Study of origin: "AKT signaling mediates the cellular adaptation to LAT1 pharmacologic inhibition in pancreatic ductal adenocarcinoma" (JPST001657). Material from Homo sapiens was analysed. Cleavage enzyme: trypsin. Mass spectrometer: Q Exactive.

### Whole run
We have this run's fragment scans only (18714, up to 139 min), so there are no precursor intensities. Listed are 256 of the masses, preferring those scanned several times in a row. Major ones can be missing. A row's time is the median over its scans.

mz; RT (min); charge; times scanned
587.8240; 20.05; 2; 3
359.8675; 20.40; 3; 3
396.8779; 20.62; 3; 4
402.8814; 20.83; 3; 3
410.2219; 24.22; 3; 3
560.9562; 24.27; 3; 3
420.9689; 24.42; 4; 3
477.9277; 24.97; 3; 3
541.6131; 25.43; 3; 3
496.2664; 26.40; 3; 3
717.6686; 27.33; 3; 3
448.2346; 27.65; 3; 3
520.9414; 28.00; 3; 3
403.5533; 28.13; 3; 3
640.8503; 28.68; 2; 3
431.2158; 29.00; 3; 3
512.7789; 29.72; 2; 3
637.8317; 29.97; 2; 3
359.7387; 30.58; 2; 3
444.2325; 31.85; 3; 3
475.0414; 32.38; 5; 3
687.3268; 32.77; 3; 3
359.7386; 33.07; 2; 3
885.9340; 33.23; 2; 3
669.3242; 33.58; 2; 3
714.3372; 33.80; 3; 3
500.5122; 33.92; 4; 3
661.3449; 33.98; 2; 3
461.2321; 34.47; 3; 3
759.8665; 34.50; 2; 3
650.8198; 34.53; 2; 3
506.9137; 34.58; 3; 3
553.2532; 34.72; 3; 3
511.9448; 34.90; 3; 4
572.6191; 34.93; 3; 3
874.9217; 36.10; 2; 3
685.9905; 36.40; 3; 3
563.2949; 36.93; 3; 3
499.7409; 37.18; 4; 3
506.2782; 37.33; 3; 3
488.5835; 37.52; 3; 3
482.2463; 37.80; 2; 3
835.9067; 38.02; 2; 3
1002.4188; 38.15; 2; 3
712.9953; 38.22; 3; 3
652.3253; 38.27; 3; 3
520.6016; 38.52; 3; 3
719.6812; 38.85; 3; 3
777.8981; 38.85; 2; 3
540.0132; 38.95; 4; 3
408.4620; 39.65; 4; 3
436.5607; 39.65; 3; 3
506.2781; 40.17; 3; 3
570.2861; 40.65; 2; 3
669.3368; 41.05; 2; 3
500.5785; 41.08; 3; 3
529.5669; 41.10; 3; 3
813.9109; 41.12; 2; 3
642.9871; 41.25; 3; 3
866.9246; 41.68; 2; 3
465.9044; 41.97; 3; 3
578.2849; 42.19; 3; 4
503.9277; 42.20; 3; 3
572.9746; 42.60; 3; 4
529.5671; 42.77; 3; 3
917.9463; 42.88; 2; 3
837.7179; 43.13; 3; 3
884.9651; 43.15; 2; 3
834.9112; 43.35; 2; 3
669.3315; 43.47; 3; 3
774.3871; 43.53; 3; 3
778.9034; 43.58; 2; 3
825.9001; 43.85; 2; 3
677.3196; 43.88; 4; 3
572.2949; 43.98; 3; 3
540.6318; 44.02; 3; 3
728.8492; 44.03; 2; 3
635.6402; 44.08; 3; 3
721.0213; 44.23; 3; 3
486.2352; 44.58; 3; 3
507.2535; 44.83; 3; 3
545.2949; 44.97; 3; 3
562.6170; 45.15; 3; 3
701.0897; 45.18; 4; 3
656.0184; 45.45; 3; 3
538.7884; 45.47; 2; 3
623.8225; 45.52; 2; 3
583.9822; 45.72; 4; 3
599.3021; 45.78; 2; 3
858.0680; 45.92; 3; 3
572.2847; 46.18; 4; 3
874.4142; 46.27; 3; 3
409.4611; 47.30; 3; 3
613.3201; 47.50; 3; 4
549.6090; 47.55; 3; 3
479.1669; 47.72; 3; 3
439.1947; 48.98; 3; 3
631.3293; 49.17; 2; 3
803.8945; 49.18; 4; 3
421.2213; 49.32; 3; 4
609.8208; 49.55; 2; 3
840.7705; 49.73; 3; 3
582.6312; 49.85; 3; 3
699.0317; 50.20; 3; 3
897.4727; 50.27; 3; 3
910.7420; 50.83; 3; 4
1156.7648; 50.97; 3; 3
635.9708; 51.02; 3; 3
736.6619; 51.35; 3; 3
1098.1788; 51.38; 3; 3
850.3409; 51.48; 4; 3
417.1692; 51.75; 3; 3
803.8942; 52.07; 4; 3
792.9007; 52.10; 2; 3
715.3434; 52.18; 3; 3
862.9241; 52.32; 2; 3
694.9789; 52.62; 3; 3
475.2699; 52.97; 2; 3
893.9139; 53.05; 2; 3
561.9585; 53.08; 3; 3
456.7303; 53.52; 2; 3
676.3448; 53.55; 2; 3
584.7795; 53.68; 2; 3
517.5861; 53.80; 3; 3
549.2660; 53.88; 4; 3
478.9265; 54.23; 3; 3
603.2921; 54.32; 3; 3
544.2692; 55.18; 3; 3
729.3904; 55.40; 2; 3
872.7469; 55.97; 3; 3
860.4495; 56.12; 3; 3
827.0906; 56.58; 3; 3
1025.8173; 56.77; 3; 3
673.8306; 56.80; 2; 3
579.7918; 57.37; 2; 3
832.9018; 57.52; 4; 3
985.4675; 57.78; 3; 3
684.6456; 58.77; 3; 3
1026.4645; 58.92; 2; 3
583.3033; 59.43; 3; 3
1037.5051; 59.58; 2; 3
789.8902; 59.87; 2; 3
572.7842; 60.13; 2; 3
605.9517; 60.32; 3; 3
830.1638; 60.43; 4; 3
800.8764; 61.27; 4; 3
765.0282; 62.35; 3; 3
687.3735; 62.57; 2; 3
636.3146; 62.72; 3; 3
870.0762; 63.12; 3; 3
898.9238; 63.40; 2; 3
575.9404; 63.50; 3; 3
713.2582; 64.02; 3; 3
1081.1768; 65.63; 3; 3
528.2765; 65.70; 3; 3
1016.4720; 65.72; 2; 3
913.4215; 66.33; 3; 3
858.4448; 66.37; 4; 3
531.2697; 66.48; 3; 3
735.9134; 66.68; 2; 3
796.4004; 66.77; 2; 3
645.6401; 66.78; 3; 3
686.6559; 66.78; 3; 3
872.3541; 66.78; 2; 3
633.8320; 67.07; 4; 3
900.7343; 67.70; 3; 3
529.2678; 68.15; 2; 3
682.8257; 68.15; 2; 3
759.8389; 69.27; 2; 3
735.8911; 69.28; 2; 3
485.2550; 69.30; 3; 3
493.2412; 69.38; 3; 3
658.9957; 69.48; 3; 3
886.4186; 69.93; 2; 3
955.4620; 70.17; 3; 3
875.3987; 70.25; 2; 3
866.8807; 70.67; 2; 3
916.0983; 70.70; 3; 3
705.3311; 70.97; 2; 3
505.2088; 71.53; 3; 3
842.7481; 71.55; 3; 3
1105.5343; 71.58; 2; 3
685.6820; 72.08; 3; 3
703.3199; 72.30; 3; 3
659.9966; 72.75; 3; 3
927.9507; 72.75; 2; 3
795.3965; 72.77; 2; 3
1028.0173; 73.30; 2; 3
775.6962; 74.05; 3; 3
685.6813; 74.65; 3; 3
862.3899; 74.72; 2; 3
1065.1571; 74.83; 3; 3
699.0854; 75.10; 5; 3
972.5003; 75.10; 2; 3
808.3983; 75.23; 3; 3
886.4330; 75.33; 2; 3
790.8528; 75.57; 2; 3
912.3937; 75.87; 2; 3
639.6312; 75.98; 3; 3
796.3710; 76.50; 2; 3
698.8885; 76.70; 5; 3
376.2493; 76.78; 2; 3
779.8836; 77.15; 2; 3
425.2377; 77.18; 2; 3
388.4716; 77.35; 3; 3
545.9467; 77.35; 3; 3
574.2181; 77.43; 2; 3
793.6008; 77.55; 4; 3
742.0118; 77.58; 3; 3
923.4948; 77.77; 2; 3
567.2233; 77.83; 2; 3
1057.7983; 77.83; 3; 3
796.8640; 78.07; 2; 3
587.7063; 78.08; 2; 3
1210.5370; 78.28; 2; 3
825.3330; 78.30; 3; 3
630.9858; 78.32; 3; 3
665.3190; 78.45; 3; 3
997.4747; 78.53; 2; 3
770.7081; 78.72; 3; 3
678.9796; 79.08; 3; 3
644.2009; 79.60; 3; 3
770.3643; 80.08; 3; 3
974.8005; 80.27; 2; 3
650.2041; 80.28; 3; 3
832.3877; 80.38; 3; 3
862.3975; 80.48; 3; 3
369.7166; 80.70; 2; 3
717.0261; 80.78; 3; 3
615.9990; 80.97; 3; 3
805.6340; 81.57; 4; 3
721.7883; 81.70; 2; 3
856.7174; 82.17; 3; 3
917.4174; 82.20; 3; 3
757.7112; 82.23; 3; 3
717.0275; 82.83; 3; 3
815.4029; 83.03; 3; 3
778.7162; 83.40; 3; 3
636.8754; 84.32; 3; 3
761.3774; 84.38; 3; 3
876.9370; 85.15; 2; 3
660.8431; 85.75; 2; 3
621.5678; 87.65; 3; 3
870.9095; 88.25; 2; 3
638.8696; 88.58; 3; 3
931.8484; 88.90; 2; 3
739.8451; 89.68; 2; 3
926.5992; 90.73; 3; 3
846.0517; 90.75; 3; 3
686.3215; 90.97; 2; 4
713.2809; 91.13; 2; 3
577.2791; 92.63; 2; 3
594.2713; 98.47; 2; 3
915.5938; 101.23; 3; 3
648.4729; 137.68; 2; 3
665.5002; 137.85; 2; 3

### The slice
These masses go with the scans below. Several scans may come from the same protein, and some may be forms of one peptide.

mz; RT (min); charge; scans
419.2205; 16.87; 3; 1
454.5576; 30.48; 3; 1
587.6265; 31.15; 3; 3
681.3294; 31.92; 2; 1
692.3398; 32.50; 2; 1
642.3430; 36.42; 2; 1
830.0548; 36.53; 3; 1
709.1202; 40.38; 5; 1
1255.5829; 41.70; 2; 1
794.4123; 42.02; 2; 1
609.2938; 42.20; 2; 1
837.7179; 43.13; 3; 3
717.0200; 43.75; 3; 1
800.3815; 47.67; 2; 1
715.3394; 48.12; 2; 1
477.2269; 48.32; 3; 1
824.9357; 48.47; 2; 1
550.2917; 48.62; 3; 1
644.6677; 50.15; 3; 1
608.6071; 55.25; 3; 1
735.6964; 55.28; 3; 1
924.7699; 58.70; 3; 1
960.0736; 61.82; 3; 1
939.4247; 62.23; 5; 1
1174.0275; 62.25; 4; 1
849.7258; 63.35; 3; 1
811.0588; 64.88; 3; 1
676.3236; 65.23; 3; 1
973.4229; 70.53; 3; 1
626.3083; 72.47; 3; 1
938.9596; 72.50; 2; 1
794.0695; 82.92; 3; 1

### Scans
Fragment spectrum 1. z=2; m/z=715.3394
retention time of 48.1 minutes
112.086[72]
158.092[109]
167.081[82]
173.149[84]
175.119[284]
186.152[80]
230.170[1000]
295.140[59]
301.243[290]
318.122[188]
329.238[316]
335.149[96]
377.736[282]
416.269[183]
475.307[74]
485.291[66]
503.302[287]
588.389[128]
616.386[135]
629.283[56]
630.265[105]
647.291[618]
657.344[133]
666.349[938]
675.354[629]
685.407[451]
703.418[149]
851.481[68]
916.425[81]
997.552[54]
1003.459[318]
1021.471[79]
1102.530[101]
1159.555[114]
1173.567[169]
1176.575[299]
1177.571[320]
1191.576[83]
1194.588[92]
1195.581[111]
Peptide matches:
1. [+229.1629]-VSSLS[+79.9663]PSQC[+57.0215]R: 0.98
Marked peaks: 230.170 (whole tag), 666.349 (p-98^2+), 647.291 (y5), 685.407 (b5-98), 1003.459 (y9-98), 329.238 (b1), 301.243 (a1), 503.302 (b3), 175.119 (y1), 318.122 (y2-17), 416.269 (b2), 616.386 (b4), 588.389 (a4), 158.092 (y1-17), 630.265 (y5-17), 335.149 (y2), 916.425 (y8-98), 475.307 (a3), 112.086 (imm(R-17)), 485.291 (b3-18), 629.283 (y5-18), 997.552 (b8-98)

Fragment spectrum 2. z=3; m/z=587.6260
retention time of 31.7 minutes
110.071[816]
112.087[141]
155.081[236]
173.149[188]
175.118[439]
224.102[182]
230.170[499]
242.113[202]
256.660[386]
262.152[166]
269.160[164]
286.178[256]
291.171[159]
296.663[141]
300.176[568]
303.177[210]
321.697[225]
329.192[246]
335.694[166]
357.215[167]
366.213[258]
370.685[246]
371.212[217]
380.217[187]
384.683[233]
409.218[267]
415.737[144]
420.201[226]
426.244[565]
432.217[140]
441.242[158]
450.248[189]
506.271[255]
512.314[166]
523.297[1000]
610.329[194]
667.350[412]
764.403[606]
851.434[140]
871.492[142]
Peptide matches:
1. [+229.1629]-RGS[+79.9663]SAAASPGSPPPGR: 0.95
2. [+229.1629]-RGSS[+79.9663]AAASPGSPPPGR: 0.05
The site of the modification is ambiguous.
Marked peaks, assuming the first: 523.297 (y5), 764.403 (y8), 300.176 (b4-98^2+), 426.244 (y4), 230.170 (whole tag), 175.118 (y1), 667.350 (y7), 256.660 (b3-98^2+), 409.218 (y4-17), 506.271 (y5-17), 329.192 (y3), 155.081 (internal PG), 384.683 (b5^2+), 420.201 (b6^2+), 371.212 (b6-98^2+), 242.113 (internal SPG), 610.329 (y6), 450.248 (b8-98^2+), 224.102 (internal SPG-18), 262.152 (y5^2+), 512.314 (b3-98), 335.694 (b5-98^2+), 296.663 (y6-18^2+), 112.087 (imm(R-17)), 851.434 (y9)

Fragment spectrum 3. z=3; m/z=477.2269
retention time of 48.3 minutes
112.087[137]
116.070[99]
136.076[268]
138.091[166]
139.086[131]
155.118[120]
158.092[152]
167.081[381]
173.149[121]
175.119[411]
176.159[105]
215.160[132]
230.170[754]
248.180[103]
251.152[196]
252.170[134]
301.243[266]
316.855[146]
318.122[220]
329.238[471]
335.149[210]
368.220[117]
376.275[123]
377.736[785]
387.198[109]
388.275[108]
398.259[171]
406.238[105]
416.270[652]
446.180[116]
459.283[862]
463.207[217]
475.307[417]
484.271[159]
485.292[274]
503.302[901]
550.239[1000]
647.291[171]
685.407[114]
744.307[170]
Same neutral mass as scan 1, in a different charge state and at about the same time. Shared peaks include scan 1's b1, b2, b3, y1, y2 and y5.
Peptide matches:
1. [+229.1629]-VSSLS[+79.9663]PSQC[+57.0215]R: 0.99
Marked peaks: 550.239 (y4), 503.302 (b3), 230.170 (whole tag), 416.270 (b2), 329.238 (b1), 475.307 (a3), 175.119 (y1), 485.292 (b3-18), 301.243 (a1), 318.122 (y2-17), 463.207 (y3), 335.149 (y2), 647.291 (y5), 398.259 (b2-18), 158.092 (y1-17), 112.087 (imm(R-17)), 446.180 (y3-17), 685.407 (b5-98), 388.275 (a2)

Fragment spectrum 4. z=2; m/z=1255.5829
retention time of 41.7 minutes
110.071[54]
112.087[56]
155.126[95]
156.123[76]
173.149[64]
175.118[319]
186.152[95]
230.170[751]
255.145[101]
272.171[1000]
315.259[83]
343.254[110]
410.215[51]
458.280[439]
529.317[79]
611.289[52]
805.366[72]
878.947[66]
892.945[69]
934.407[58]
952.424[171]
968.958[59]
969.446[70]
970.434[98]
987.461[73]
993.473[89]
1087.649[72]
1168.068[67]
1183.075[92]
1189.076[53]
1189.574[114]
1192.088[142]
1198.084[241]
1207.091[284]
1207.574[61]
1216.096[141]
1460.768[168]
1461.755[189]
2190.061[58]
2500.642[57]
Peptide matches:
1. [+229.1629]-IDASK[+229.1629]NEEDEGHSNSS[+79.9663]PR: 0.80
2. [+229.1629]-IDASK[+229.1629]NEEDEGHS[+79.9663]NSSPR: 0.05
The site of the modification is ambiguous.
Marked peaks, assuming the first: 272.171 (y2), 230.170 (whole tag), 458.280 (b2), 175.118 (y1), 952.424 (y9-98), 1460.768 (b9), 343.254 (b1), 255.145 (y2-17), 315.259 (a1), 529.317 (b3), 1087.649 (b6), 112.087 (imm(R-17)), 110.071 (imm(H))

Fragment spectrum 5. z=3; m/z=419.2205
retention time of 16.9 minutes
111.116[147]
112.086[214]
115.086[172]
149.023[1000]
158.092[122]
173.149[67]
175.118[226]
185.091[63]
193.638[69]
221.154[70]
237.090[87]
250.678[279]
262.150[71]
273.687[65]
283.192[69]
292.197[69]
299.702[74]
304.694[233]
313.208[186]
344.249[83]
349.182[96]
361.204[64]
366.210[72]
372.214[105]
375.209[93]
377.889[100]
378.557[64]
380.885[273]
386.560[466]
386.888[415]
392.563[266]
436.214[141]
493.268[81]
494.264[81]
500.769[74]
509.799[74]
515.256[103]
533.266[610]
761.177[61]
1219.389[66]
Peptide matches:
1. [+229.1629]-RRT[+79.9663]PSSSR: 0.99
Marked peaks: 533.266 (y5), 386.560 (p-98^3+), 175.118 (y1), 112.086 (imm(R-17)), 313.208 (b3-98^2+), 436.214 (y4), 158.092 (y1-17), 515.256 (y5-18), 349.182 (y3), 262.150 (y2), 193.638 (b1^2+)

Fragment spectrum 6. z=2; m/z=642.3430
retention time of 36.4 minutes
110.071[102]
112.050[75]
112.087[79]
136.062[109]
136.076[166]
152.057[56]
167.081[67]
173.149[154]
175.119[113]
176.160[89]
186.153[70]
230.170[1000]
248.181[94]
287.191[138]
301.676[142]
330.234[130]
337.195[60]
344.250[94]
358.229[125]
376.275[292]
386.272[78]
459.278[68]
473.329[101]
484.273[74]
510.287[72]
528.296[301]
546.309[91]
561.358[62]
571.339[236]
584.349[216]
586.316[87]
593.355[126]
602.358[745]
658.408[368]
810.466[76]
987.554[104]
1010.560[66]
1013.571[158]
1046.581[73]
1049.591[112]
Peptide matches:
1. [+229.1629]-GATS[+79.9663]PGQK[+229.1629]: 0.99
Marked peaks: 230.170 (whole tag), 658.408 (y4), 528.296 (b4-98), 376.275 (y1), 287.191 (b1), 330.234 (a2), 593.355 (p-98^2+), 358.229 (b2), 459.278 (b3), 561.358 (y3)

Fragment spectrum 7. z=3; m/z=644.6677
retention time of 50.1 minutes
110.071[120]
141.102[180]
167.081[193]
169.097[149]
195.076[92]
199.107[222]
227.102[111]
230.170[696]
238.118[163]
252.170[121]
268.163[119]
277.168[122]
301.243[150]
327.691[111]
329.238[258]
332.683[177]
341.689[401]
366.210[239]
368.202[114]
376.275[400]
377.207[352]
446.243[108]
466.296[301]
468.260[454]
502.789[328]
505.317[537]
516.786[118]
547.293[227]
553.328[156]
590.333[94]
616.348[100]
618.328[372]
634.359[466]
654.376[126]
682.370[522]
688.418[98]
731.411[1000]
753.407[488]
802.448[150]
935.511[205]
Peptide matches:
1. [+229.1629]-VHSEAIS[+79.9663]PAPEEK[+229.1629]: 0.99
Marked peaks: 731.411 (y4), 230.170 (whole tag), 505.317 (y2), 682.370 (b4), 753.407 (b5), 634.359 (y3), 468.260 (b7-98^2+), 341.689 (b4^2+), 376.275 (y1), 377.207 (b5^2+), 466.296 (b2), 329.238 (b1), 366.210 (y4^2+), 199.107 (internal PE-28), 935.511 (b7-98), 141.102 (internal PA-28), 332.683 (b4-18^2+), 553.328 (b3), 301.243 (a1), 802.448 (y5), 169.097 (internal PA), 654.376 (a4), 277.168 (b3^2+), 110.071 (imm(H)), 268.163 (b3-18^2+), 516.786 (b8-98^2+), 368.202 (b5-18^2+), 227.102 (internal PE), 616.348 (y3-18)

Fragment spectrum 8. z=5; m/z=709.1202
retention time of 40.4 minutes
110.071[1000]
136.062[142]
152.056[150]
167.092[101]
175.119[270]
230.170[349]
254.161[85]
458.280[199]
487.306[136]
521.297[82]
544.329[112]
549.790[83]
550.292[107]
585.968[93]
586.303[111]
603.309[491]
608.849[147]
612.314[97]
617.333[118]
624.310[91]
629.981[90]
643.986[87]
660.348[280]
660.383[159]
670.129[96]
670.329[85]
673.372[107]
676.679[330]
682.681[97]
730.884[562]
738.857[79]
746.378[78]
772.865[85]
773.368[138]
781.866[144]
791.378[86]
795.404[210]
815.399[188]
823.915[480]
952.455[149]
Peptide matches:
1. [+229.1629]-IDASK[+229.1629]NEEDEGHSNSS[+79.9663]PRHS[+79.9663]EAATAQR: 0.80
2. [+229.1629]-IDASK[+229.1629]NEEDEGHS[+79.9663]NSSPRHS[+79.9663]EAATAQR: 0.10
3. [+229.1629]-IDASK[+229.1629]NEEDEGHSNS[+79.9663]SPRHS[+79.9663]EAATAQR: 0.05
The site of the modification is ambiguous.
Marked peaks, assuming the first: 110.071 (imm(H)), 730.884 (b9^2+), 603.309 (y11-98^2+), 823.915 (b11^2+), 230.170 (whole tag), 175.119 (y1), 795.404 (b10^2+), 458.280 (b2), 815.399 (y8-98), 952.455 (y9-98), 608.849 (b7^2+), 487.306 (b5^2+), 617.333 (y6), 544.329 (b6^2+), 673.372 (b8^2+), 624.310 (b13^3+), 254.161 (internal PR), 746.378 (y7)

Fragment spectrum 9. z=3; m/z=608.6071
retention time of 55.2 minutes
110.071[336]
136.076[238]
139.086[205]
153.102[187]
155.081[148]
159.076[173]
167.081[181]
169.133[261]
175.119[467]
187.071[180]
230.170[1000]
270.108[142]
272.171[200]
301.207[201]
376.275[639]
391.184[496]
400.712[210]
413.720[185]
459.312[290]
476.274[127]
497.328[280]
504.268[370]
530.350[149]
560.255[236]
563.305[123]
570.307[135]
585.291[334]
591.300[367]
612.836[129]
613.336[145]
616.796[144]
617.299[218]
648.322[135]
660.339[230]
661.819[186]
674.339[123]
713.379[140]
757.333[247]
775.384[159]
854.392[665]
Peptide matches:
1. [+229.1629]-C[+57.0215]LSTT[+79.9663]PPGDMAHAR via the M+1 peak: 0.25
2. [+229.1629]-C[+57.0215]LS[+79.9663]TTPPGDMAHAR via the M+1 peak: 0.05
3. [+229.1629]-C[+57.0215]LST[+79.9663]TPPGDMAHAR via the M+1 peak: 0.05
The site of the modification is ambiguous.
Marked peaks, assuming the first: 230.170 (whole tag), 854.392 (y8), 175.119 (y1), 110.071 (imm(H)), 585.291 (y5), 757.333 (y7)

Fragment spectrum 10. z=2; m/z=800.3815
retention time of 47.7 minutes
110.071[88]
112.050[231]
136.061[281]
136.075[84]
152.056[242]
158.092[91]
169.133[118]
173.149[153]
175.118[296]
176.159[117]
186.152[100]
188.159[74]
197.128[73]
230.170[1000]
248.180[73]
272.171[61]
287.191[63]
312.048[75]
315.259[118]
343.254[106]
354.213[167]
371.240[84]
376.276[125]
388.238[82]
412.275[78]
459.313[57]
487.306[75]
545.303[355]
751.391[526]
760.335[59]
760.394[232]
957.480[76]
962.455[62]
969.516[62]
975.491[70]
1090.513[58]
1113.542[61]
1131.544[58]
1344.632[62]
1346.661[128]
Peptide matches:
1. [+229.1629]-LS[+79.9663]QSSQDSSPVR: 0.99
Marked peaks: 230.170 (whole tag), 751.391 (p-98^2+), 545.303 (y5), 175.118 (y1), 354.213 (y3-17), 315.259 (a1), 343.254 (b1), 158.092 (y1-17), 371.240 (y3), 412.275 (b2-98), 957.480 (b7-98), 962.455 (y9), 1090.513 (y10), 1131.544 (b9-98)

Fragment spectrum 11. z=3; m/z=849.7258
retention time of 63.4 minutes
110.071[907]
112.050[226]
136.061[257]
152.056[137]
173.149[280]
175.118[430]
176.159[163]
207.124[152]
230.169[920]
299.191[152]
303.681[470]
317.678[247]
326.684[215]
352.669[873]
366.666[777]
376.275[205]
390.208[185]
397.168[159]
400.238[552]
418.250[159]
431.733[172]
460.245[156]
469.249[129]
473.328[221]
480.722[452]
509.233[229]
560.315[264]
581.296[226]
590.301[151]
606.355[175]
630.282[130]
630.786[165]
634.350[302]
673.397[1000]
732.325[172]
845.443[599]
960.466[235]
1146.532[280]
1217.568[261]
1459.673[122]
Peptide matches:
1. [+229.1629]-S[+79.9663]TPHLDGAGGGAAGEDGDLGLGSAR: 0.95
Marked peaks: 673.397 (y7), 230.169 (whole tag), 110.071 (imm(H)), 366.666 (b4^2+), 845.443 (y9), 400.238 (b2-98), 480.722 (b6^2+), 175.118 (y1), 634.350 (b4-98), 1146.532 (y12), 560.315 (y6), 1217.568 (y13), 317.678 (b4-98^2+), 960.466 (y10), 509.233 (b7^2+), 581.296 (b11-98^2+), 390.208 (y4), 732.325 (b4), 431.733 (b6-98^2+), 630.786 (b11^2+ 13C), 397.168 (b1), 460.245 (b7-98^2+), 630.282 (b11^2+), 1459.673 (y17)

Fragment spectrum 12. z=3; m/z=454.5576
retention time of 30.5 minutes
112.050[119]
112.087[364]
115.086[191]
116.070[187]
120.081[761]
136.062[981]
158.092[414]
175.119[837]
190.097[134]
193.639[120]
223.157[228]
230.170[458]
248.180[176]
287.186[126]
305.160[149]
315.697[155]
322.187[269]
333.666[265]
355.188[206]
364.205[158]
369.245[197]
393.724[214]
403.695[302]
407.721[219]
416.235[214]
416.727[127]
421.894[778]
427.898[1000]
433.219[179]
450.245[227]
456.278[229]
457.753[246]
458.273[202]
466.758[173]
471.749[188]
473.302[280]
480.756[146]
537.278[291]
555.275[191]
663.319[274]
Peptide matches:
1. [+229.1629]-RSQGS[+79.9663]SQFR: 0.95
Marked peaks: 175.119 (y1), 421.894 (p-98^3+), 120.081 (imm(F)), 230.170 (whole tag), 158.092 (y1-17), 112.087 (imm(R-17)), 537.278 (y4), 473.302 (b2), 663.319 (y6-98), 322.187 (y2), 456.278 (b2-17), 450.245 (y3), 407.721 (b6-98^2+), 471.749 (b7-98^2+), 433.219 (y3-17), 364.205 (b5-98^2+), 305.160 (y2-17), 193.639 (b1^2+)

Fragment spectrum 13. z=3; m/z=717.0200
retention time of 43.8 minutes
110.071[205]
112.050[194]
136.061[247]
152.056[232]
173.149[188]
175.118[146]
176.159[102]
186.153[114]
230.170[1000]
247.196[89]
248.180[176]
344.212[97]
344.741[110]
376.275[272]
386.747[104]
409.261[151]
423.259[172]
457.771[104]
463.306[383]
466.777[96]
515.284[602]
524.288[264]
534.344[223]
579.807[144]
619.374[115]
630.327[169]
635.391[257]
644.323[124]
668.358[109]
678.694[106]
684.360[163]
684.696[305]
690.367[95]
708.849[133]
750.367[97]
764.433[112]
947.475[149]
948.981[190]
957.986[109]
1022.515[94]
Peptide matches:
1. [+229.1629]-K[+229.1629]EES[+79.9663]DEEETASK[+229.1629]: 0.99
Marked peaks: 230.170 (whole tag), 515.284 (b5-98^2+), 463.306 (y2), 684.696 (p-98^3+ 13C), 376.275 (y1), 635.391 (y4), 534.344 (y3), 423.259 (b3^2+), 684.360 (p-98^3+), 579.807 (b6-98^2+), 708.849 (b8-98^2+), 644.323 (b7-98^2+), 764.433 (y5), 457.771 (b4-98^2+), 1022.515 (y7)

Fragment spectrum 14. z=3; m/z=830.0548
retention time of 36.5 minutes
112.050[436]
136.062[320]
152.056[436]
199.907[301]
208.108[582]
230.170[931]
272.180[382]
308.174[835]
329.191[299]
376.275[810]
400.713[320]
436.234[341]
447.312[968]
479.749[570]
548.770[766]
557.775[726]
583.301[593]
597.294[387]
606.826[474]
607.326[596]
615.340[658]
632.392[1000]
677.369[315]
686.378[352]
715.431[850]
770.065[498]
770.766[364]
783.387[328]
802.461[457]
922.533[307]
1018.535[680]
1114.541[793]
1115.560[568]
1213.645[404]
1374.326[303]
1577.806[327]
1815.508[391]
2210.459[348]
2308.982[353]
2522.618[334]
Peptide matches:
1. [+229.1629]-RNDGQASSS[+79.9663]PPSESM[+15.9949]GQAK[+229.1629]: 0.80
2. [+229.1629]-RNDGQASS[+79.9663]SPPSESM[+15.9949]GQAK[+229.1629]: 0.10
The site of the modification is ambiguous.
Marked peaks, assuming the first: 632.392 (y4), 447.312 (y2), 230.170 (whole tag), 715.431 (y5-64), 308.174 (b3^2+), 376.275 (y1), 1114.541 (b9-98), 557.775 (b9-98^2+), 1018.535 (y8-64), 615.340 (b3), 479.749 (b7^2+), 802.461 (y6-64), 436.234 (b6^2+), 783.387 (b5-17), 400.713 (b5^2+)

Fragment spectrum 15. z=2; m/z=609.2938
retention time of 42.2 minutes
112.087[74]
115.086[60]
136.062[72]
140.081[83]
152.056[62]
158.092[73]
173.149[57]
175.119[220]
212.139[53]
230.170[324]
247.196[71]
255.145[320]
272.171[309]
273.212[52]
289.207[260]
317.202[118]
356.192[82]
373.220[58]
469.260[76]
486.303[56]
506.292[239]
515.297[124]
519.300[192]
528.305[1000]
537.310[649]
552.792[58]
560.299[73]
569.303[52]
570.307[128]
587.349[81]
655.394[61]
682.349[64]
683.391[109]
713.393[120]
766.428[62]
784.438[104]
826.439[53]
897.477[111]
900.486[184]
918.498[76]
Peptide matches:
1. [+229.1629]-SM[+15.9949]S[+79.9663]TLTPR: 0.90
Marked peaks: 230.170 (whole tag), 255.145 (y2-17), 272.171 (y2), 289.207 (a1), 175.119 (y1), 317.202 (b1), 356.192 (y3-17), 587.349 (y5), 112.087 (imm(R-17)), 560.299 (p-98^2+), 158.092 (y1-17), 373.220 (y3), 486.303 (y4)

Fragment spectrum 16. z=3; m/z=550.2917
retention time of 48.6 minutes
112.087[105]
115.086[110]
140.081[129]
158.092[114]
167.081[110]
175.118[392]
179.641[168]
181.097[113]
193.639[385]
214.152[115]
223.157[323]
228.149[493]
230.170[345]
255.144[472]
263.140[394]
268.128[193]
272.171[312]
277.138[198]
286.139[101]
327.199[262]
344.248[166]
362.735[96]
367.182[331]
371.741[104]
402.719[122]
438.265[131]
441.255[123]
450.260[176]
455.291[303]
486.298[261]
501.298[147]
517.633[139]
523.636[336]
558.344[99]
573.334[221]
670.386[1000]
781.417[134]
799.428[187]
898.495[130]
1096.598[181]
Peptide matches:
1. [+229.1629]-RS[+79.9663]PTVEPSTLPR: 0.99
Marked peaks: 670.386 (y6), 228.149 (b2-98^2+), 255.144 (y2-17), 175.118 (y1), 193.639 (b1^2+), 230.170 (whole tag), 367.182 (b4-18^2+), 272.171 (y2), 455.291 (b2-98), 327.199 (b4-98^2+), 486.298 (y4), 573.334 (y5), 277.138 (b2^2+), 268.128 (internal PST-18), 799.428 (y7), 1096.598 (y10), 517.633 (p-98^3+), 781.417 (y7-18), 898.495 (y8), 441.255 (b6-98^2+), 158.092 (y1-17), 112.087 (imm(R-17)), 286.139 (internal PST)

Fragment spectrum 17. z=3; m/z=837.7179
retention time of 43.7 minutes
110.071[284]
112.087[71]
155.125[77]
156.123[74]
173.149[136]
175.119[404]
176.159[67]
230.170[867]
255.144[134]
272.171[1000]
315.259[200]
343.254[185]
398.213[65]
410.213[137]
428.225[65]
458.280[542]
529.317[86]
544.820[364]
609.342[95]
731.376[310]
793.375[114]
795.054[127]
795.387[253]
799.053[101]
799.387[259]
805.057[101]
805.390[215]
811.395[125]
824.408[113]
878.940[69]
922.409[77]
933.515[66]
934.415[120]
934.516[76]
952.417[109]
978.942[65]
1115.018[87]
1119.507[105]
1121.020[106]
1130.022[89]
Peptide matches:
1. [+229.1629]-IDASK[+229.1629]NEEDEGHSNSS[+79.9663]PR via the M+1 peak: 0.65
2. [+229.1629]-IDASK[+229.1629]NEEDEGHSNS[+79.9663]SPR via the M+1 peak: 0.05
The site of the modification is ambiguous.
Marked peaks, assuming the first: 272.171 (y2), 230.170 (whole tag), 458.280 (b2), 175.119 (y1), 110.071 (imm(H)), 315.259 (a1), 343.254 (b1), 255.144 (y2-17), 952.417 (y9-98), 529.317 (b3), 112.087 (imm(R-17)), 428.225 (y4-98)

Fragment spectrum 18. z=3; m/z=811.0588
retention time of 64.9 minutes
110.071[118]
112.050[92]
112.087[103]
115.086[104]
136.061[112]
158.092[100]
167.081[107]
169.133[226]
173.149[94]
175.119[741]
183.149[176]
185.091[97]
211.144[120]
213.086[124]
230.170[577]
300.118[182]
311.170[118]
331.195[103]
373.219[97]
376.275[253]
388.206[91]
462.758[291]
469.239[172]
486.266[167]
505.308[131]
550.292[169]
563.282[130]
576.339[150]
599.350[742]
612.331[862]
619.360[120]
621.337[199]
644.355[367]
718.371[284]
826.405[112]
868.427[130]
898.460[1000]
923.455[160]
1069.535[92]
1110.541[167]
Peptide matches:
1. [+229.1629]-SSTRPPS[+79.9663]IADPDPSDLPVDR: 0.90
Marked peaks: 898.460 (y8), 612.331 (b10-98^2+), 599.350 (y5), 175.119 (y1), 230.170 (whole tag), 644.355 (b4-17), 462.758 (b7-98^2+), 718.371 (b12-98^2+), 300.118 (internal DPS), 183.149 (internal LP-28), 469.239 (y4-17), 486.266 (y4), 1110.541 (y10), 213.086 (internal DP), 211.144 (internal LP), 167.081 (internal PS-18), 112.087 (imm(R-17)), 331.195 (b4^2+), 158.092 (y1-17), 185.091 (internal PS)

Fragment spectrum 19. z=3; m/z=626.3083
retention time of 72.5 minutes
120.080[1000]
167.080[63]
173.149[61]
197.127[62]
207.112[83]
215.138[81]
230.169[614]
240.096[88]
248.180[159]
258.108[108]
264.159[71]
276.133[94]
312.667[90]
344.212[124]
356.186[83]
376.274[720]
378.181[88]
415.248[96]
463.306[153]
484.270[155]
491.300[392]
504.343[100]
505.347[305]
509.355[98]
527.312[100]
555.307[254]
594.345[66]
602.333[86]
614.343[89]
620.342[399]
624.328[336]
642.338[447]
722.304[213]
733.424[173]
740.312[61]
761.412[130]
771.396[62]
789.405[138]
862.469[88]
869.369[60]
Peptide matches:
1. [+229.1629]-NAS[+79.9663]ASFQELEDK[+229.1629]: 0.99
Marked peaks: 120.080 (imm(F)), 376.274 (y1), 230.169 (whole tag), 642.338 (b5-98), 620.342 (y3), 491.300 (y2), 555.307 (b4-98), 722.304 (b5-18), 733.424 (y4), 484.270 (b3-98), 789.405 (b6-98), 344.212 (b1), 258.108 (internal QE), 415.248 (b2), 276.133 (internal FQ), 240.096 (internal QE-18), 862.469 (y5), 602.333 (y3-18), 740.312 (b5), 869.369 (b6-18)

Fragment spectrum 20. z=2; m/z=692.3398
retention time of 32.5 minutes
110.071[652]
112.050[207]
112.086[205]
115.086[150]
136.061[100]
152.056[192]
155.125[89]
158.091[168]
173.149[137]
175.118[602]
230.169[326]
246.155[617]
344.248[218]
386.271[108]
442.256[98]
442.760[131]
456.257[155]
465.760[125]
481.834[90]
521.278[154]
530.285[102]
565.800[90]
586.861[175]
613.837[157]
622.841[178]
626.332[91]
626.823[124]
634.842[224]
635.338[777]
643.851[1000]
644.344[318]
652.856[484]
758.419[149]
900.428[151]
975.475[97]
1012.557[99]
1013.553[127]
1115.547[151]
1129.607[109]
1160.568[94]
Peptide matches:
1. [+229.1629]-RTAS[+79.9663]FHEAR: 0.55
2. [+229.1629]-RT[+79.9663]ASFHEAR: 0.45
The site of the modification is ambiguous.
Marked peaks, assuming the first: 110.071 (imm(H)), 246.155 (y2), 175.118 (y1), 230.169 (whole tag), 112.086 (imm(R-17)), 158.091 (y1-17), 456.257 (b6-98^2+), 900.428 (y8-98), 386.271 (b1)

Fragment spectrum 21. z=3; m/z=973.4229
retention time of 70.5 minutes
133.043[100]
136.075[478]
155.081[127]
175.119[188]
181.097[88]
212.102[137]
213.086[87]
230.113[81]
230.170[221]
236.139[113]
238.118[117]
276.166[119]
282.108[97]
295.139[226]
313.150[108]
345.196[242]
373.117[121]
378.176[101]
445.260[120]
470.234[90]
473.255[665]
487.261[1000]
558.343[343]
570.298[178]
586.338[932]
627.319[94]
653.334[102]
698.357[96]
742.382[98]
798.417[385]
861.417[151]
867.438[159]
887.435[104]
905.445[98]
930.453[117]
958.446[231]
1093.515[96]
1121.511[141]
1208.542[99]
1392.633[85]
Peptide matches:
1. [+229.1629]-DQLPDC[+57.0215]YSTT[+79.9663]PGGTLYATT[+79.9663]PGGTR: 0.60
2. [+229.1629]-DQLPDC[+57.0215]YSTTPGGT[+79.9663]LYATT[+79.9663]PGGTR: 0.20
3. [+229.1629]-DQLPDC[+57.0215]YST[+79.9663]TPGGTLYATT[+79.9663]PGGTR: 0.15
The site of the modification is ambiguous.
Marked peaks, assuming the first: 487.261 (y5), 586.338 (b3), 473.255 (b2), 136.075 (imm(Y)), 798.417 (b5), 558.343 (a3), 345.196 (b1), 958.446 (b6), 230.170 (whole tag), 175.119 (y1), 570.298 (y6-98), 1121.511 (b7), 212.102 (internal PGG), 155.081 (internal PG), 373.117 (internal PDC[+57.0215]), 445.260 (a2), 276.166 (y2), 930.453 (a6), 313.150 (internal PGGT), 133.043 (imm(C(cam))), 1208.542 (b8), 905.445 (y9-98), 742.382 (y8-98), 1093.515 (a7), 470.234 (y5-17), 213.086 (internal PD), 1392.633 (b10-98)

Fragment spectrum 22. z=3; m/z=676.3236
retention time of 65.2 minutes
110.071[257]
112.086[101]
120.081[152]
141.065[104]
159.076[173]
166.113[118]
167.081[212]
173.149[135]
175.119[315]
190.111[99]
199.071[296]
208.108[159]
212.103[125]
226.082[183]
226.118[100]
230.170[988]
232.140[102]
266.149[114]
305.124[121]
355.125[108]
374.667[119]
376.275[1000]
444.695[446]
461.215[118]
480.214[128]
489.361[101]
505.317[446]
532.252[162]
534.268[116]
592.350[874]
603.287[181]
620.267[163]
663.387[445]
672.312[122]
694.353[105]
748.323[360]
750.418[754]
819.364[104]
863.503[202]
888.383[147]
Peptide matches:
1. [+42.0106]-SSSS[+79.9663]PPAGAASAAISASEK[+229.1629]: 0.50
2. [+42.0106]-SS[+79.9663]SSPPAGAASAAISASEK[+229.1629]: 0.15
3. [+42.0106]-SSSSPPAGAAS[+79.9663]AAISASEK[+229.1629]: 0.10
4. [+42.0106]-S[+79.9663]SSSPPAGAASAAISASEK[+229.1629]: 0.05
The site of the modification is ambiguous.
Marked peaks, assuming the first: 376.275 (y1), 230.170 (whole tag), 592.350 (y3), 750.418 (y5), 505.317 (y2), 663.387 (y4), 199.071 (b2-18), 863.503 (y6), 266.149 (internal PPA), 226.118 (internal PAG)

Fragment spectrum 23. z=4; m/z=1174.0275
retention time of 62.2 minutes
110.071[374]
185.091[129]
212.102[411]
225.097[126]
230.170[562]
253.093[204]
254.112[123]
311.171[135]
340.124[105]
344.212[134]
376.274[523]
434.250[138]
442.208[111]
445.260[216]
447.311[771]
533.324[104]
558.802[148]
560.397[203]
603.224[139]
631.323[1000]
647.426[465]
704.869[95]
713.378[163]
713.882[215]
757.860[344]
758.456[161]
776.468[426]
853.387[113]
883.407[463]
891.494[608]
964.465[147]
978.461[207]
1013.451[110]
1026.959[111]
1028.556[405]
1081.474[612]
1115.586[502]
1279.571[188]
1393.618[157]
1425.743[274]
Peptide matches:
1. [+229.1629]-NTADHDES[+79.9663]PPRTPTGNAPSSESDIDISS[+79.9663]PNVSHDESIAK[+229.1629]: 0.30
2. [+229.1629]-NTADHDES[+79.9663]PPRT[+79.9663]PTGNAPSSESDIDISSPNVSHDESIAK[+229.1629]: 0.15
3. [+229.1629]-NTADHDESPPRT[+79.9663]PTGNAPSSESDIDISS[+79.9663]PNVSHDESIAK[+229.1629]: 0.10
The site of the modification is ambiguous.
Marked peaks, assuming the first: 631.323 (b4), 447.311 (y2), 1081.474 (b8-98), 891.494 (y6), 230.170 (whole tag), 376.274 (y1), 1115.586 (y8), 647.426 (y4), 883.407 (b6), 776.468 (y5), 212.102 (internal PN), 1028.556 (y7), 110.071 (imm(H)), 1425.743 (y11), 445.260 (b2), 713.882 (y11^2+ 13C), 253.093 (internal DH), 560.397 (y3), 713.378 (y11^2+), 758.456 (y5-18), 603.224 (internal PSSESD), 311.171 (internal PNV), 344.212 (b1), 185.091 (internal PS), 225.097 (internal SH), 442.208 (b6^2+), 1026.959 (b17-18^2+), 340.124 (internal SHD), 704.869 (y11-17^2+)

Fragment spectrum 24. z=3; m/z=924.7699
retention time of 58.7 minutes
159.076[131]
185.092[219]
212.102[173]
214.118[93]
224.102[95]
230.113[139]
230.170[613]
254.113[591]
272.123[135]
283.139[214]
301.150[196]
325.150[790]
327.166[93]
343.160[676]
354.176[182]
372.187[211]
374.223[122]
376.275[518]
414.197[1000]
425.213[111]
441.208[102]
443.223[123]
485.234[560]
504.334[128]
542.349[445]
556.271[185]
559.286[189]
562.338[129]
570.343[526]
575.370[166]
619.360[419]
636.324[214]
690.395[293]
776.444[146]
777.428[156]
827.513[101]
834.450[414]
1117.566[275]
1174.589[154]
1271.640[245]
Peptide matches:
1. [+229.1629]-SGPVPPEDDAS[+79.9663]GSESFQSNAQK[+229.1629]: 0.35
2. [+229.1629]-SGPVPPEDDASGSES[+79.9663]FQSNAQK[+229.1629]: 0.35
3. [+229.1629]-SGPVPPEDDASGS[+79.9663]ESFQSNAQK[+229.1629]: 0.20
The site of the modification is ambiguous.
Marked peaks, assuming the first: 230.170 (whole tag), 570.343 (b4), 376.275 (y1), 542.349 (a4), 575.370 (y3), 776.444 (y5), 504.334 (y2), 374.223 (b2)

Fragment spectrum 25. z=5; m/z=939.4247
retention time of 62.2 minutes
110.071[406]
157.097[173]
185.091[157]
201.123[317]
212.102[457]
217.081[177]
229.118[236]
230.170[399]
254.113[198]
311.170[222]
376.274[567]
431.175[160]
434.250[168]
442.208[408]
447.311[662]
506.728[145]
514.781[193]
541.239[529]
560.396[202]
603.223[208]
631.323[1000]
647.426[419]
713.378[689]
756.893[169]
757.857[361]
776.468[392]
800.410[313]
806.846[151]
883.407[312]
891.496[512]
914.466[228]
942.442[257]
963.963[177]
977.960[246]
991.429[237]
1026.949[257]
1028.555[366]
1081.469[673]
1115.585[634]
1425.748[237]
Peptide matches:
1. [+229.1629]-NTADHDES[+79.9663]PPRT[+79.9663]PTGNAPSSESDIDISSPNVSHDESIAK[+229.1629]: 0.95
Marked peaks: 631.323 (b4), 713.378 (y11^2+), 1081.469 (b8-98), 447.311 (y2), 1115.585 (y8), 376.274 (y1), 541.239 (b8-98^2+), 891.496 (y6), 212.102 (internal PN), 647.426 (y4), 442.208 (b6^2+), 110.071 (imm(H)), 230.170 (whole tag), 776.468 (y5), 1028.555 (y7), 201.123 (internal IS), 800.410 (y13^2+), 883.407 (b6), 1026.949 (b17-98^2+), 991.429 (b16-98^2+), 1425.748 (y11), 229.118 (internal DI), 914.466 (y15^2+), 311.170 (internal PNV), 603.223 (internal PSSESD), 560.396 (y3), 514.781 (y7^2+), 217.081 (internal SE), 157.097 (internal PS-28), 756.893 (y12^2+), 431.175 (internal SDID), 185.091 (internal PS), 806.846 (b12-98^2+), 506.728 (b7^2+)

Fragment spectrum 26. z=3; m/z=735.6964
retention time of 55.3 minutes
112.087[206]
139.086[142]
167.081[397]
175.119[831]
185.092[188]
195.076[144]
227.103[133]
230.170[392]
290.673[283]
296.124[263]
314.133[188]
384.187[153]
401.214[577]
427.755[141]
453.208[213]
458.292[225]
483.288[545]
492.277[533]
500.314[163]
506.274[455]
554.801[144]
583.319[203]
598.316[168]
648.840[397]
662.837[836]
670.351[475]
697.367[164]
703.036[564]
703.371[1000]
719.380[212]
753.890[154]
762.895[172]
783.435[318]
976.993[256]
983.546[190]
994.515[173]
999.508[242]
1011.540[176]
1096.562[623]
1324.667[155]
Peptide matches:
1. [+229.1629]-NRPPSTEPSEISLS[+79.9663]PER: 0.98
Marked peaks: 703.371 (p-98^3+ 13C), 662.837 (b10^2+), 175.119 (y1), 1096.562 (y10-98), 401.214 (y3), 703.036 (p-98^3+), 483.288 (b2-17), 670.351 (y6-98), 506.274 (b7^2+), 167.081 (internal PS-18), 230.170 (whole tag), 783.435 (y7-98), 290.673 (b3-17^2+), 296.124 (internal EPS-18), 999.508 (y9-98), 719.380 (b11^2+), 112.087 (imm(R-17)), 583.319 (y5-98), 983.546 (a7), 314.133 (internal EPS), 185.092 (internal PS), 1011.540 (b7), 994.515 (b7-17), 762.895 (b12^2+), 598.316 (b9^2+), 500.314 (b2), 1324.667 (b10), 753.890 (b12-18^2+), 384.187 (y3-17), 554.801 (b8^2+), 227.103 (internal EP)

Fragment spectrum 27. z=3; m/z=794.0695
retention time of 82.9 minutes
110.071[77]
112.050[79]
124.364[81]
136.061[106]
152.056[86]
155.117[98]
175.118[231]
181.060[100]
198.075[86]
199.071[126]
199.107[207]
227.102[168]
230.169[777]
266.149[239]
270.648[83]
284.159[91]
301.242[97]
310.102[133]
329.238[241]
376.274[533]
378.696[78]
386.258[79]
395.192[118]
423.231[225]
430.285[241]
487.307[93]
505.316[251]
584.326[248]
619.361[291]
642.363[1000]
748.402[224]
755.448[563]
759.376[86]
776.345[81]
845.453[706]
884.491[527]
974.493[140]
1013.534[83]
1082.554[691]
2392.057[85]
Peptide matches:
1. [+229.1629]-VTPDIEES[+79.9663]LLEPENEK[+229.1629]: 0.99
Marked peaks: 642.363 (b4), 230.169 (whole tag), 845.453 (y5), 1082.554 (b8-98), 755.448 (b5), 376.274 (y1), 884.491 (b6), 619.361 (y3), 505.316 (y2), 329.238 (b1), 430.285 (b2), 423.231 (y5^2+), 748.402 (y4), 199.107 (internal TP), 227.102 (internal EP), 974.493 (y6), 301.242 (a1), 487.307 (y2-18), 1013.534 (b7)

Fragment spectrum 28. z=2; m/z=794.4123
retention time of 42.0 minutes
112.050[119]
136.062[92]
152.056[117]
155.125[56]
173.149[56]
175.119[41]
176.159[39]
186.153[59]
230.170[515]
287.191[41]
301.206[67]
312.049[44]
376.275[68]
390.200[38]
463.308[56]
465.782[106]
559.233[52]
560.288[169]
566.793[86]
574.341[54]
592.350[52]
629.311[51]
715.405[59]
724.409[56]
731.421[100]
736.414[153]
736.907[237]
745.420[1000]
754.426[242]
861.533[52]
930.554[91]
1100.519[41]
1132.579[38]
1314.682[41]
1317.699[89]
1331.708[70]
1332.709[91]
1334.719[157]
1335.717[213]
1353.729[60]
Peptide matches:
1. [+229.1629]-GTGDS[+79.9663]LRESK[+229.1629]: 0.99
Marked peaks: 745.420 (p-98^2+), 230.170 (whole tag), 560.288 (b4), 465.782 (y6-98^2+), 731.421 (y4-17), 930.554 (y6-98), 376.275 (y1), 463.308 (y2), 574.341 (y3-18), 861.533 (y5), 592.350 (y3), 629.311 (b5-98), 287.191 (b1)

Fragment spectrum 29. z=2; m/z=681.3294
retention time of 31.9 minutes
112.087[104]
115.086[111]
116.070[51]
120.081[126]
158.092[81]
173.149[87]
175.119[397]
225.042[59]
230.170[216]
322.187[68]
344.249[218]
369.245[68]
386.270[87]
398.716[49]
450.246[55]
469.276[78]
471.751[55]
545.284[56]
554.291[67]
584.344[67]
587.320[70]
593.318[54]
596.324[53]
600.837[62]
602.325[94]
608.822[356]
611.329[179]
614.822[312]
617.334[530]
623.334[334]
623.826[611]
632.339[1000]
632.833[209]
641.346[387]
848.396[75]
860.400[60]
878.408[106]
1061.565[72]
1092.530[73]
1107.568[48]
The same neutral mass as scan 12, at another charge. A modification may sit on another residue here, which would move the fragments between the two sites. Shared peaks include that scan's y1, y2 and y3.
Peptide matches:
1. [+229.1629]-RSQGSS[+79.9663]QFR: 0.50
2. [+229.1629]-RSQGS[+79.9663]SQFR: 0.35
3. [+229.1629]-RS[+79.9663]QGSSQFR: 0.10
The site of the modification is ambiguous.
Marked peaks, assuming the first: 632.339 (p-98^2+), 175.119 (y1), 641.346 (b4-17), 230.170 (whole tag), 120.081 (imm(F)), 878.408 (y8-98), 112.087 (imm(R-17)), 386.270 (b1), 158.092 (y1-17), 322.187 (y2), 584.344 (b3-17), 545.284 (b8-98^2+), 471.751 (b7-98^2+), 450.246 (y3)

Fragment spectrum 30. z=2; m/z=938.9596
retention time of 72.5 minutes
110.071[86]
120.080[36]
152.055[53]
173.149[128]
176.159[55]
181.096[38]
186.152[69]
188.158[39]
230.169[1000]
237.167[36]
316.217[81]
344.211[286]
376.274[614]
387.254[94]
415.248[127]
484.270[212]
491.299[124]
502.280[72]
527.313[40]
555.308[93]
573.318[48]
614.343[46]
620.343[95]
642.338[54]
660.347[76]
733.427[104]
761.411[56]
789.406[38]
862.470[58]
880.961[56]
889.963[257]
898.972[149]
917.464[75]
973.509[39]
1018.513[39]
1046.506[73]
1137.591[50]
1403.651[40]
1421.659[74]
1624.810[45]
Same neutral mass as scan 19, at another charge and at about the same time. A modification may sit on another residue here, which would move the fragments between the two sites. Recurring here: scan 19's b1, b2, y1, y2, y3, y4 and y5.
Peptide matches:
1. [+229.1629]-NASAS[+79.9663]FQELEDK[+229.1629]: 0.98
Marked peaks: 230.169 (whole tag), 376.274 (y1), 344.211 (b1), 889.963 (p-98^2+), 484.270 (b3-18), 415.248 (b2), 491.299 (y2), 733.427 (y4), 620.343 (y3), 387.254 (a2), 555.308 (b4-18), 316.217 (a1), 917.464 (b7-98), 1046.506 (b8-98), 502.280 (b3), 862.470 (y5), 642.338 (b5-98), 1137.591 (y7), 573.318 (b4), 1403.651 (b11-98), 973.509 (y6-17), 789.406 (b6-98), 120.080 (imm(F))

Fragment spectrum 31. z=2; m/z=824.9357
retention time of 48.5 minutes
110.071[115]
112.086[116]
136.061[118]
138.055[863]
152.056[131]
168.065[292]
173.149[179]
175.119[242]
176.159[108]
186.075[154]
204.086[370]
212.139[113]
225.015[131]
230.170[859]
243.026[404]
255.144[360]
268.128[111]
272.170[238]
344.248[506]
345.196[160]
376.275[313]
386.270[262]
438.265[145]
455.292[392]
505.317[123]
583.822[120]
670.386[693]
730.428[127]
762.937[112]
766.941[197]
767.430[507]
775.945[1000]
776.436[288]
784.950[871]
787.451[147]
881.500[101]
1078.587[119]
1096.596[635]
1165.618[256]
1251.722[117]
Same neutral mass as scan 16, in a different charge state and at about the same time. Recurring here: scan 16's y1, y2, y6 and y10.
Peptide matches:
1. [+229.1629]-RS[+79.9663]PTVEPSTLPR: 0.99
Marked peaks: 775.945 (p-98^2+), 230.170 (whole tag), 670.386 (y6), 1096.596 (y10), 455.292 (b2-98), 255.144 (y2-17), 386.270 (b1), 1165.618 (y11-98), 175.119 (y1), 272.170 (y2), 583.822 (b9-98^2+), 1078.587 (y10-18), 112.086 (imm(R-17)), 881.500 (b6-98)

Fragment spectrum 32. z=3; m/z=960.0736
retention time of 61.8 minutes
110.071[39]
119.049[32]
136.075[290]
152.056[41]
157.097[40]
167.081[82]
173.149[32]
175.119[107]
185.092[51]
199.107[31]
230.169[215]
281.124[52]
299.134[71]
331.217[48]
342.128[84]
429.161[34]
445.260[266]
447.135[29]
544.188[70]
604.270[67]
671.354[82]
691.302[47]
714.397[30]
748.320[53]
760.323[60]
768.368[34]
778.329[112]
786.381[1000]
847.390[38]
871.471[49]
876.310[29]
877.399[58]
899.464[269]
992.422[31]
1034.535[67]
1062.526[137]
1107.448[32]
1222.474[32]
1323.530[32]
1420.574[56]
Peptide matches:
1. [+229.1629]-TNPEDIYPSNPTDDDVSSGS[+79.9663]SSER: 0.35
2. [+229.1629]-TNPEDIYPSNPTDDDVSSGSS[+79.9663]SER: 0.30
3. [+229.1629]-TNPEDIYPSNPTDDDVSSGSSS[+79.9663]ER: 0.30
The site of the modification is ambiguous.
Marked peaks, assuming the first: 786.381 (b5), 136.075 (imm(Y)), 899.464 (b6), 445.260 (b2), 230.169 (whole tag), 1062.526 (b7), 778.329 (y8-98), 175.119 (y1), 342.128 (internal PED), 167.081 (internal PS-18), 671.354 (b4), 299.134 (internal PSN), 544.188 (internal PTDDD), 604.270 (y6-98), 1034.535 (a7), 877.399 (y9-98), 1420.574 (y14-98), 281.124 (internal PSN-18), 185.092 (internal PS), 871.471 (a6), 331.217 (b1), 691.302 (y7-98), 157.097 (internal PS-28), 768.368 (b5-18), 429.161 (internal PTDD), 1107.448 (y11-98), 1222.474 (y12-98), 1323.530 (y13-98), 199.107 (internal PT), 992.422 (y10-98), 876.310 (y8), 447.135 (internal TDDD)

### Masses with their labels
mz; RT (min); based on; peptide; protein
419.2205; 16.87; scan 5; [+229.1629]-RRT[+79.9663]PSSSR; SRSF11
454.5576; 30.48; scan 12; [+229.1629]-RSQGS[+79.9663]SQFR; PPP2R5A
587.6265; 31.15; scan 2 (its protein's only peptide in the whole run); [+229.1629]-RGS[+79.9663]SAAASPGSPPPGR (site uncertain); STK32C (rests on one peptide)
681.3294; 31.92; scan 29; [+229.1629]-RSQGSS[+79.9663]QFR (site uncertain); PPP2R5A
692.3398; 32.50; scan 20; [+229.1629]-RTAS[+79.9663]FHEAR (site uncertain); THSD1
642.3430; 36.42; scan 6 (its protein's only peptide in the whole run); [+229.1629]-GATS[+79.9663]PGQK[+229.1629]; WDR43 (rests on one peptide)
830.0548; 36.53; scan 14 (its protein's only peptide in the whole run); [+229.1629]-RNDGQASSS[+79.9663]PPSESM[+15.9949]GQAK[+229.1629] (site uncertain); SLX4IP (rests on one peptide)
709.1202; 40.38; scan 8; [+229.1629]-IDASK[+229.1629]NEEDEGHSNSS[+79.9663]PRHS[+79.9663]EAATAQR (site uncertain); HNRNPD
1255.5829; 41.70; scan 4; [+229.1629]-IDASK[+229.1629]NEEDEGHSNSS[+79.9663]PR (site uncertain); HNRNPD
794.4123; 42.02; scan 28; [+229.1629]-GTGDS[+79.9663]LRESK[+229.1629]; SRSF11
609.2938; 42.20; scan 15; [+229.1629]-SM[+15.9949]S[+79.9663]TLTPR; THSD1
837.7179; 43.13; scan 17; [+229.1629]-IDASK[+229.1629]NEEDEGHSNSS[+79.9663]PR via the M+1 peak (uncertain); HNRNPD, if the peptide is right
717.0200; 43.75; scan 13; [+229.1629]-K[+229.1629]EES[+79.9663]DEEETASK[+229.1629]; KIAA1671
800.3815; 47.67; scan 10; [+229.1629]-LS[+79.9663]QSSQDSSPVR; KAT7
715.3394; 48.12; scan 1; [+229.1629]-VSSLS[+79.9663]PSQC[+57.0215]R; THSD1
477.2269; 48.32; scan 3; [+229.1629]-VSSLS[+79.9663]PSQC[+57.0215]R; THSD1
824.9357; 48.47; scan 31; [+229.1629]-RS[+79.9663]PTVEPSTLPR; KIAA1671
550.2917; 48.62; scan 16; [+229.1629]-RS[+79.9663]PTVEPSTLPR; KIAA1671
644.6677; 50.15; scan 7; [+229.1629]-VHSEAIS[+79.9663]PAPEEK[+229.1629]; KIAA1671
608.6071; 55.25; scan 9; [+229.1629]-C[+57.0215]LSTT[+79.9663]PPGDMAHAR via the M+1 peak (only a guess); KIAA1671, if the peptide is right
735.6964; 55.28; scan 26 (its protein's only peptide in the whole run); [+229.1629]-NRPPSTEPSEISLS[+79.9663]PER; NCOA6 (rests on one peptide)
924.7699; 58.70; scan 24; [+229.1629]-SGPVPPEDDAS[+79.9663]GSESFQSNAQK[+229.1629] (site uncertain); THSD1
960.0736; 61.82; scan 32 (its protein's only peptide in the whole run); [+229.1629]-TNPEDIYPSNPTDDDVSSGS[+79.9663]SSER (site uncertain); CD44 (rests on one peptide)
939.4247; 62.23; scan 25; [+229.1629]-NTADHDES[+79.9663]PPRT[+79.9663]PTGNAPSSESDIDISSPNVSHDESIAK[+229.1629]; KAT7
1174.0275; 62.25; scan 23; [+229.1629]-NTADHDES[+79.9663]PPRTPTGNAPSSESDIDISS[+79.9663]PNVSHDESIAK[+229.1629] (only a guess); KAT7, if the peptide is right
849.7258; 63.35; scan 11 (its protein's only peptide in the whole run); [+229.1629]-S[+79.9663]TPHLDGAGGGAAGEDGDLGLGSAR; LRFN1 (rests on one peptide)
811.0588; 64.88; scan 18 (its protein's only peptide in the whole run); [+229.1629]-SSTRPPS[+79.9663]IADPDPSDLPVDR; WBP1L (rests on one peptide)
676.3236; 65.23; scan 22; [+42.0106]-SSSS[+79.9663]PPAGAASAAISASEK[+229.1629] (only a guess); PPP2R5A, if the peptide is right
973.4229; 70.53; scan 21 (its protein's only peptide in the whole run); [+229.1629]-DQLPDC[+57.0215]YSTT[+79.9663]PGGTLYATT[+79.9663]PGGTR (site uncertain); EIF4EBP3 (rests on one peptide)
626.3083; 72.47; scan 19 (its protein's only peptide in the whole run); [+229.1629]-NAS[+79.9663]ASFQELEDK[+229.1629]; DNAJC2 (rests on one peptide)
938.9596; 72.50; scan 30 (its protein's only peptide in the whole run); [+229.1629]-NASAS[+79.9663]FQELEDK[+229.1629]; DNAJC2 (rests on one peptide)
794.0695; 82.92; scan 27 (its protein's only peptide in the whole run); [+229.1629]-VTPDIEES[+79.9663]LLEPENEK[+229.1629]; SAFB2 (rests on one peptide)

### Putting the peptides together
- Scans 1, 3, 15, 20 and 24: 4 peptides of Thrombospondin type-1 domain-containing protein 1 (THSD1, Q9NS62). These scans cover residues 501-522, 652-660, 669-676 and 787-796 of its 852 residues.
- Scans 4 and 8: 2 peptides of Heterogeneous nuclear ribonucleoprotein D0 (HNRNPD, Q14103). These scans cover residues 68-94 of its 355 residues. Scan 17 may belong here too.
- Scans 5 and 28: 2 peptides of Serine/arginine-rich splicing factor 11 (SRSF11, Q05519). These scans cover residues 258-265 and 460-469 of its 484 residues.
- Scans 7, 13, 16 and 31: 3 peptides of Uncharacterized protein KIAA1671 (KIAA1671, Q9BY89). These scans cover residues 743-755, 1223-1234 and 1698-1709 of its 1806 residues. Scan 9 may belong here too.
- Scans 10 and 25: 2 peptides of Histone acetyltransferase KAT7 (KAT7, O95251). These scans cover residues 49-60 and 117-155 of its 611 residues. Scan 23 may belong here too.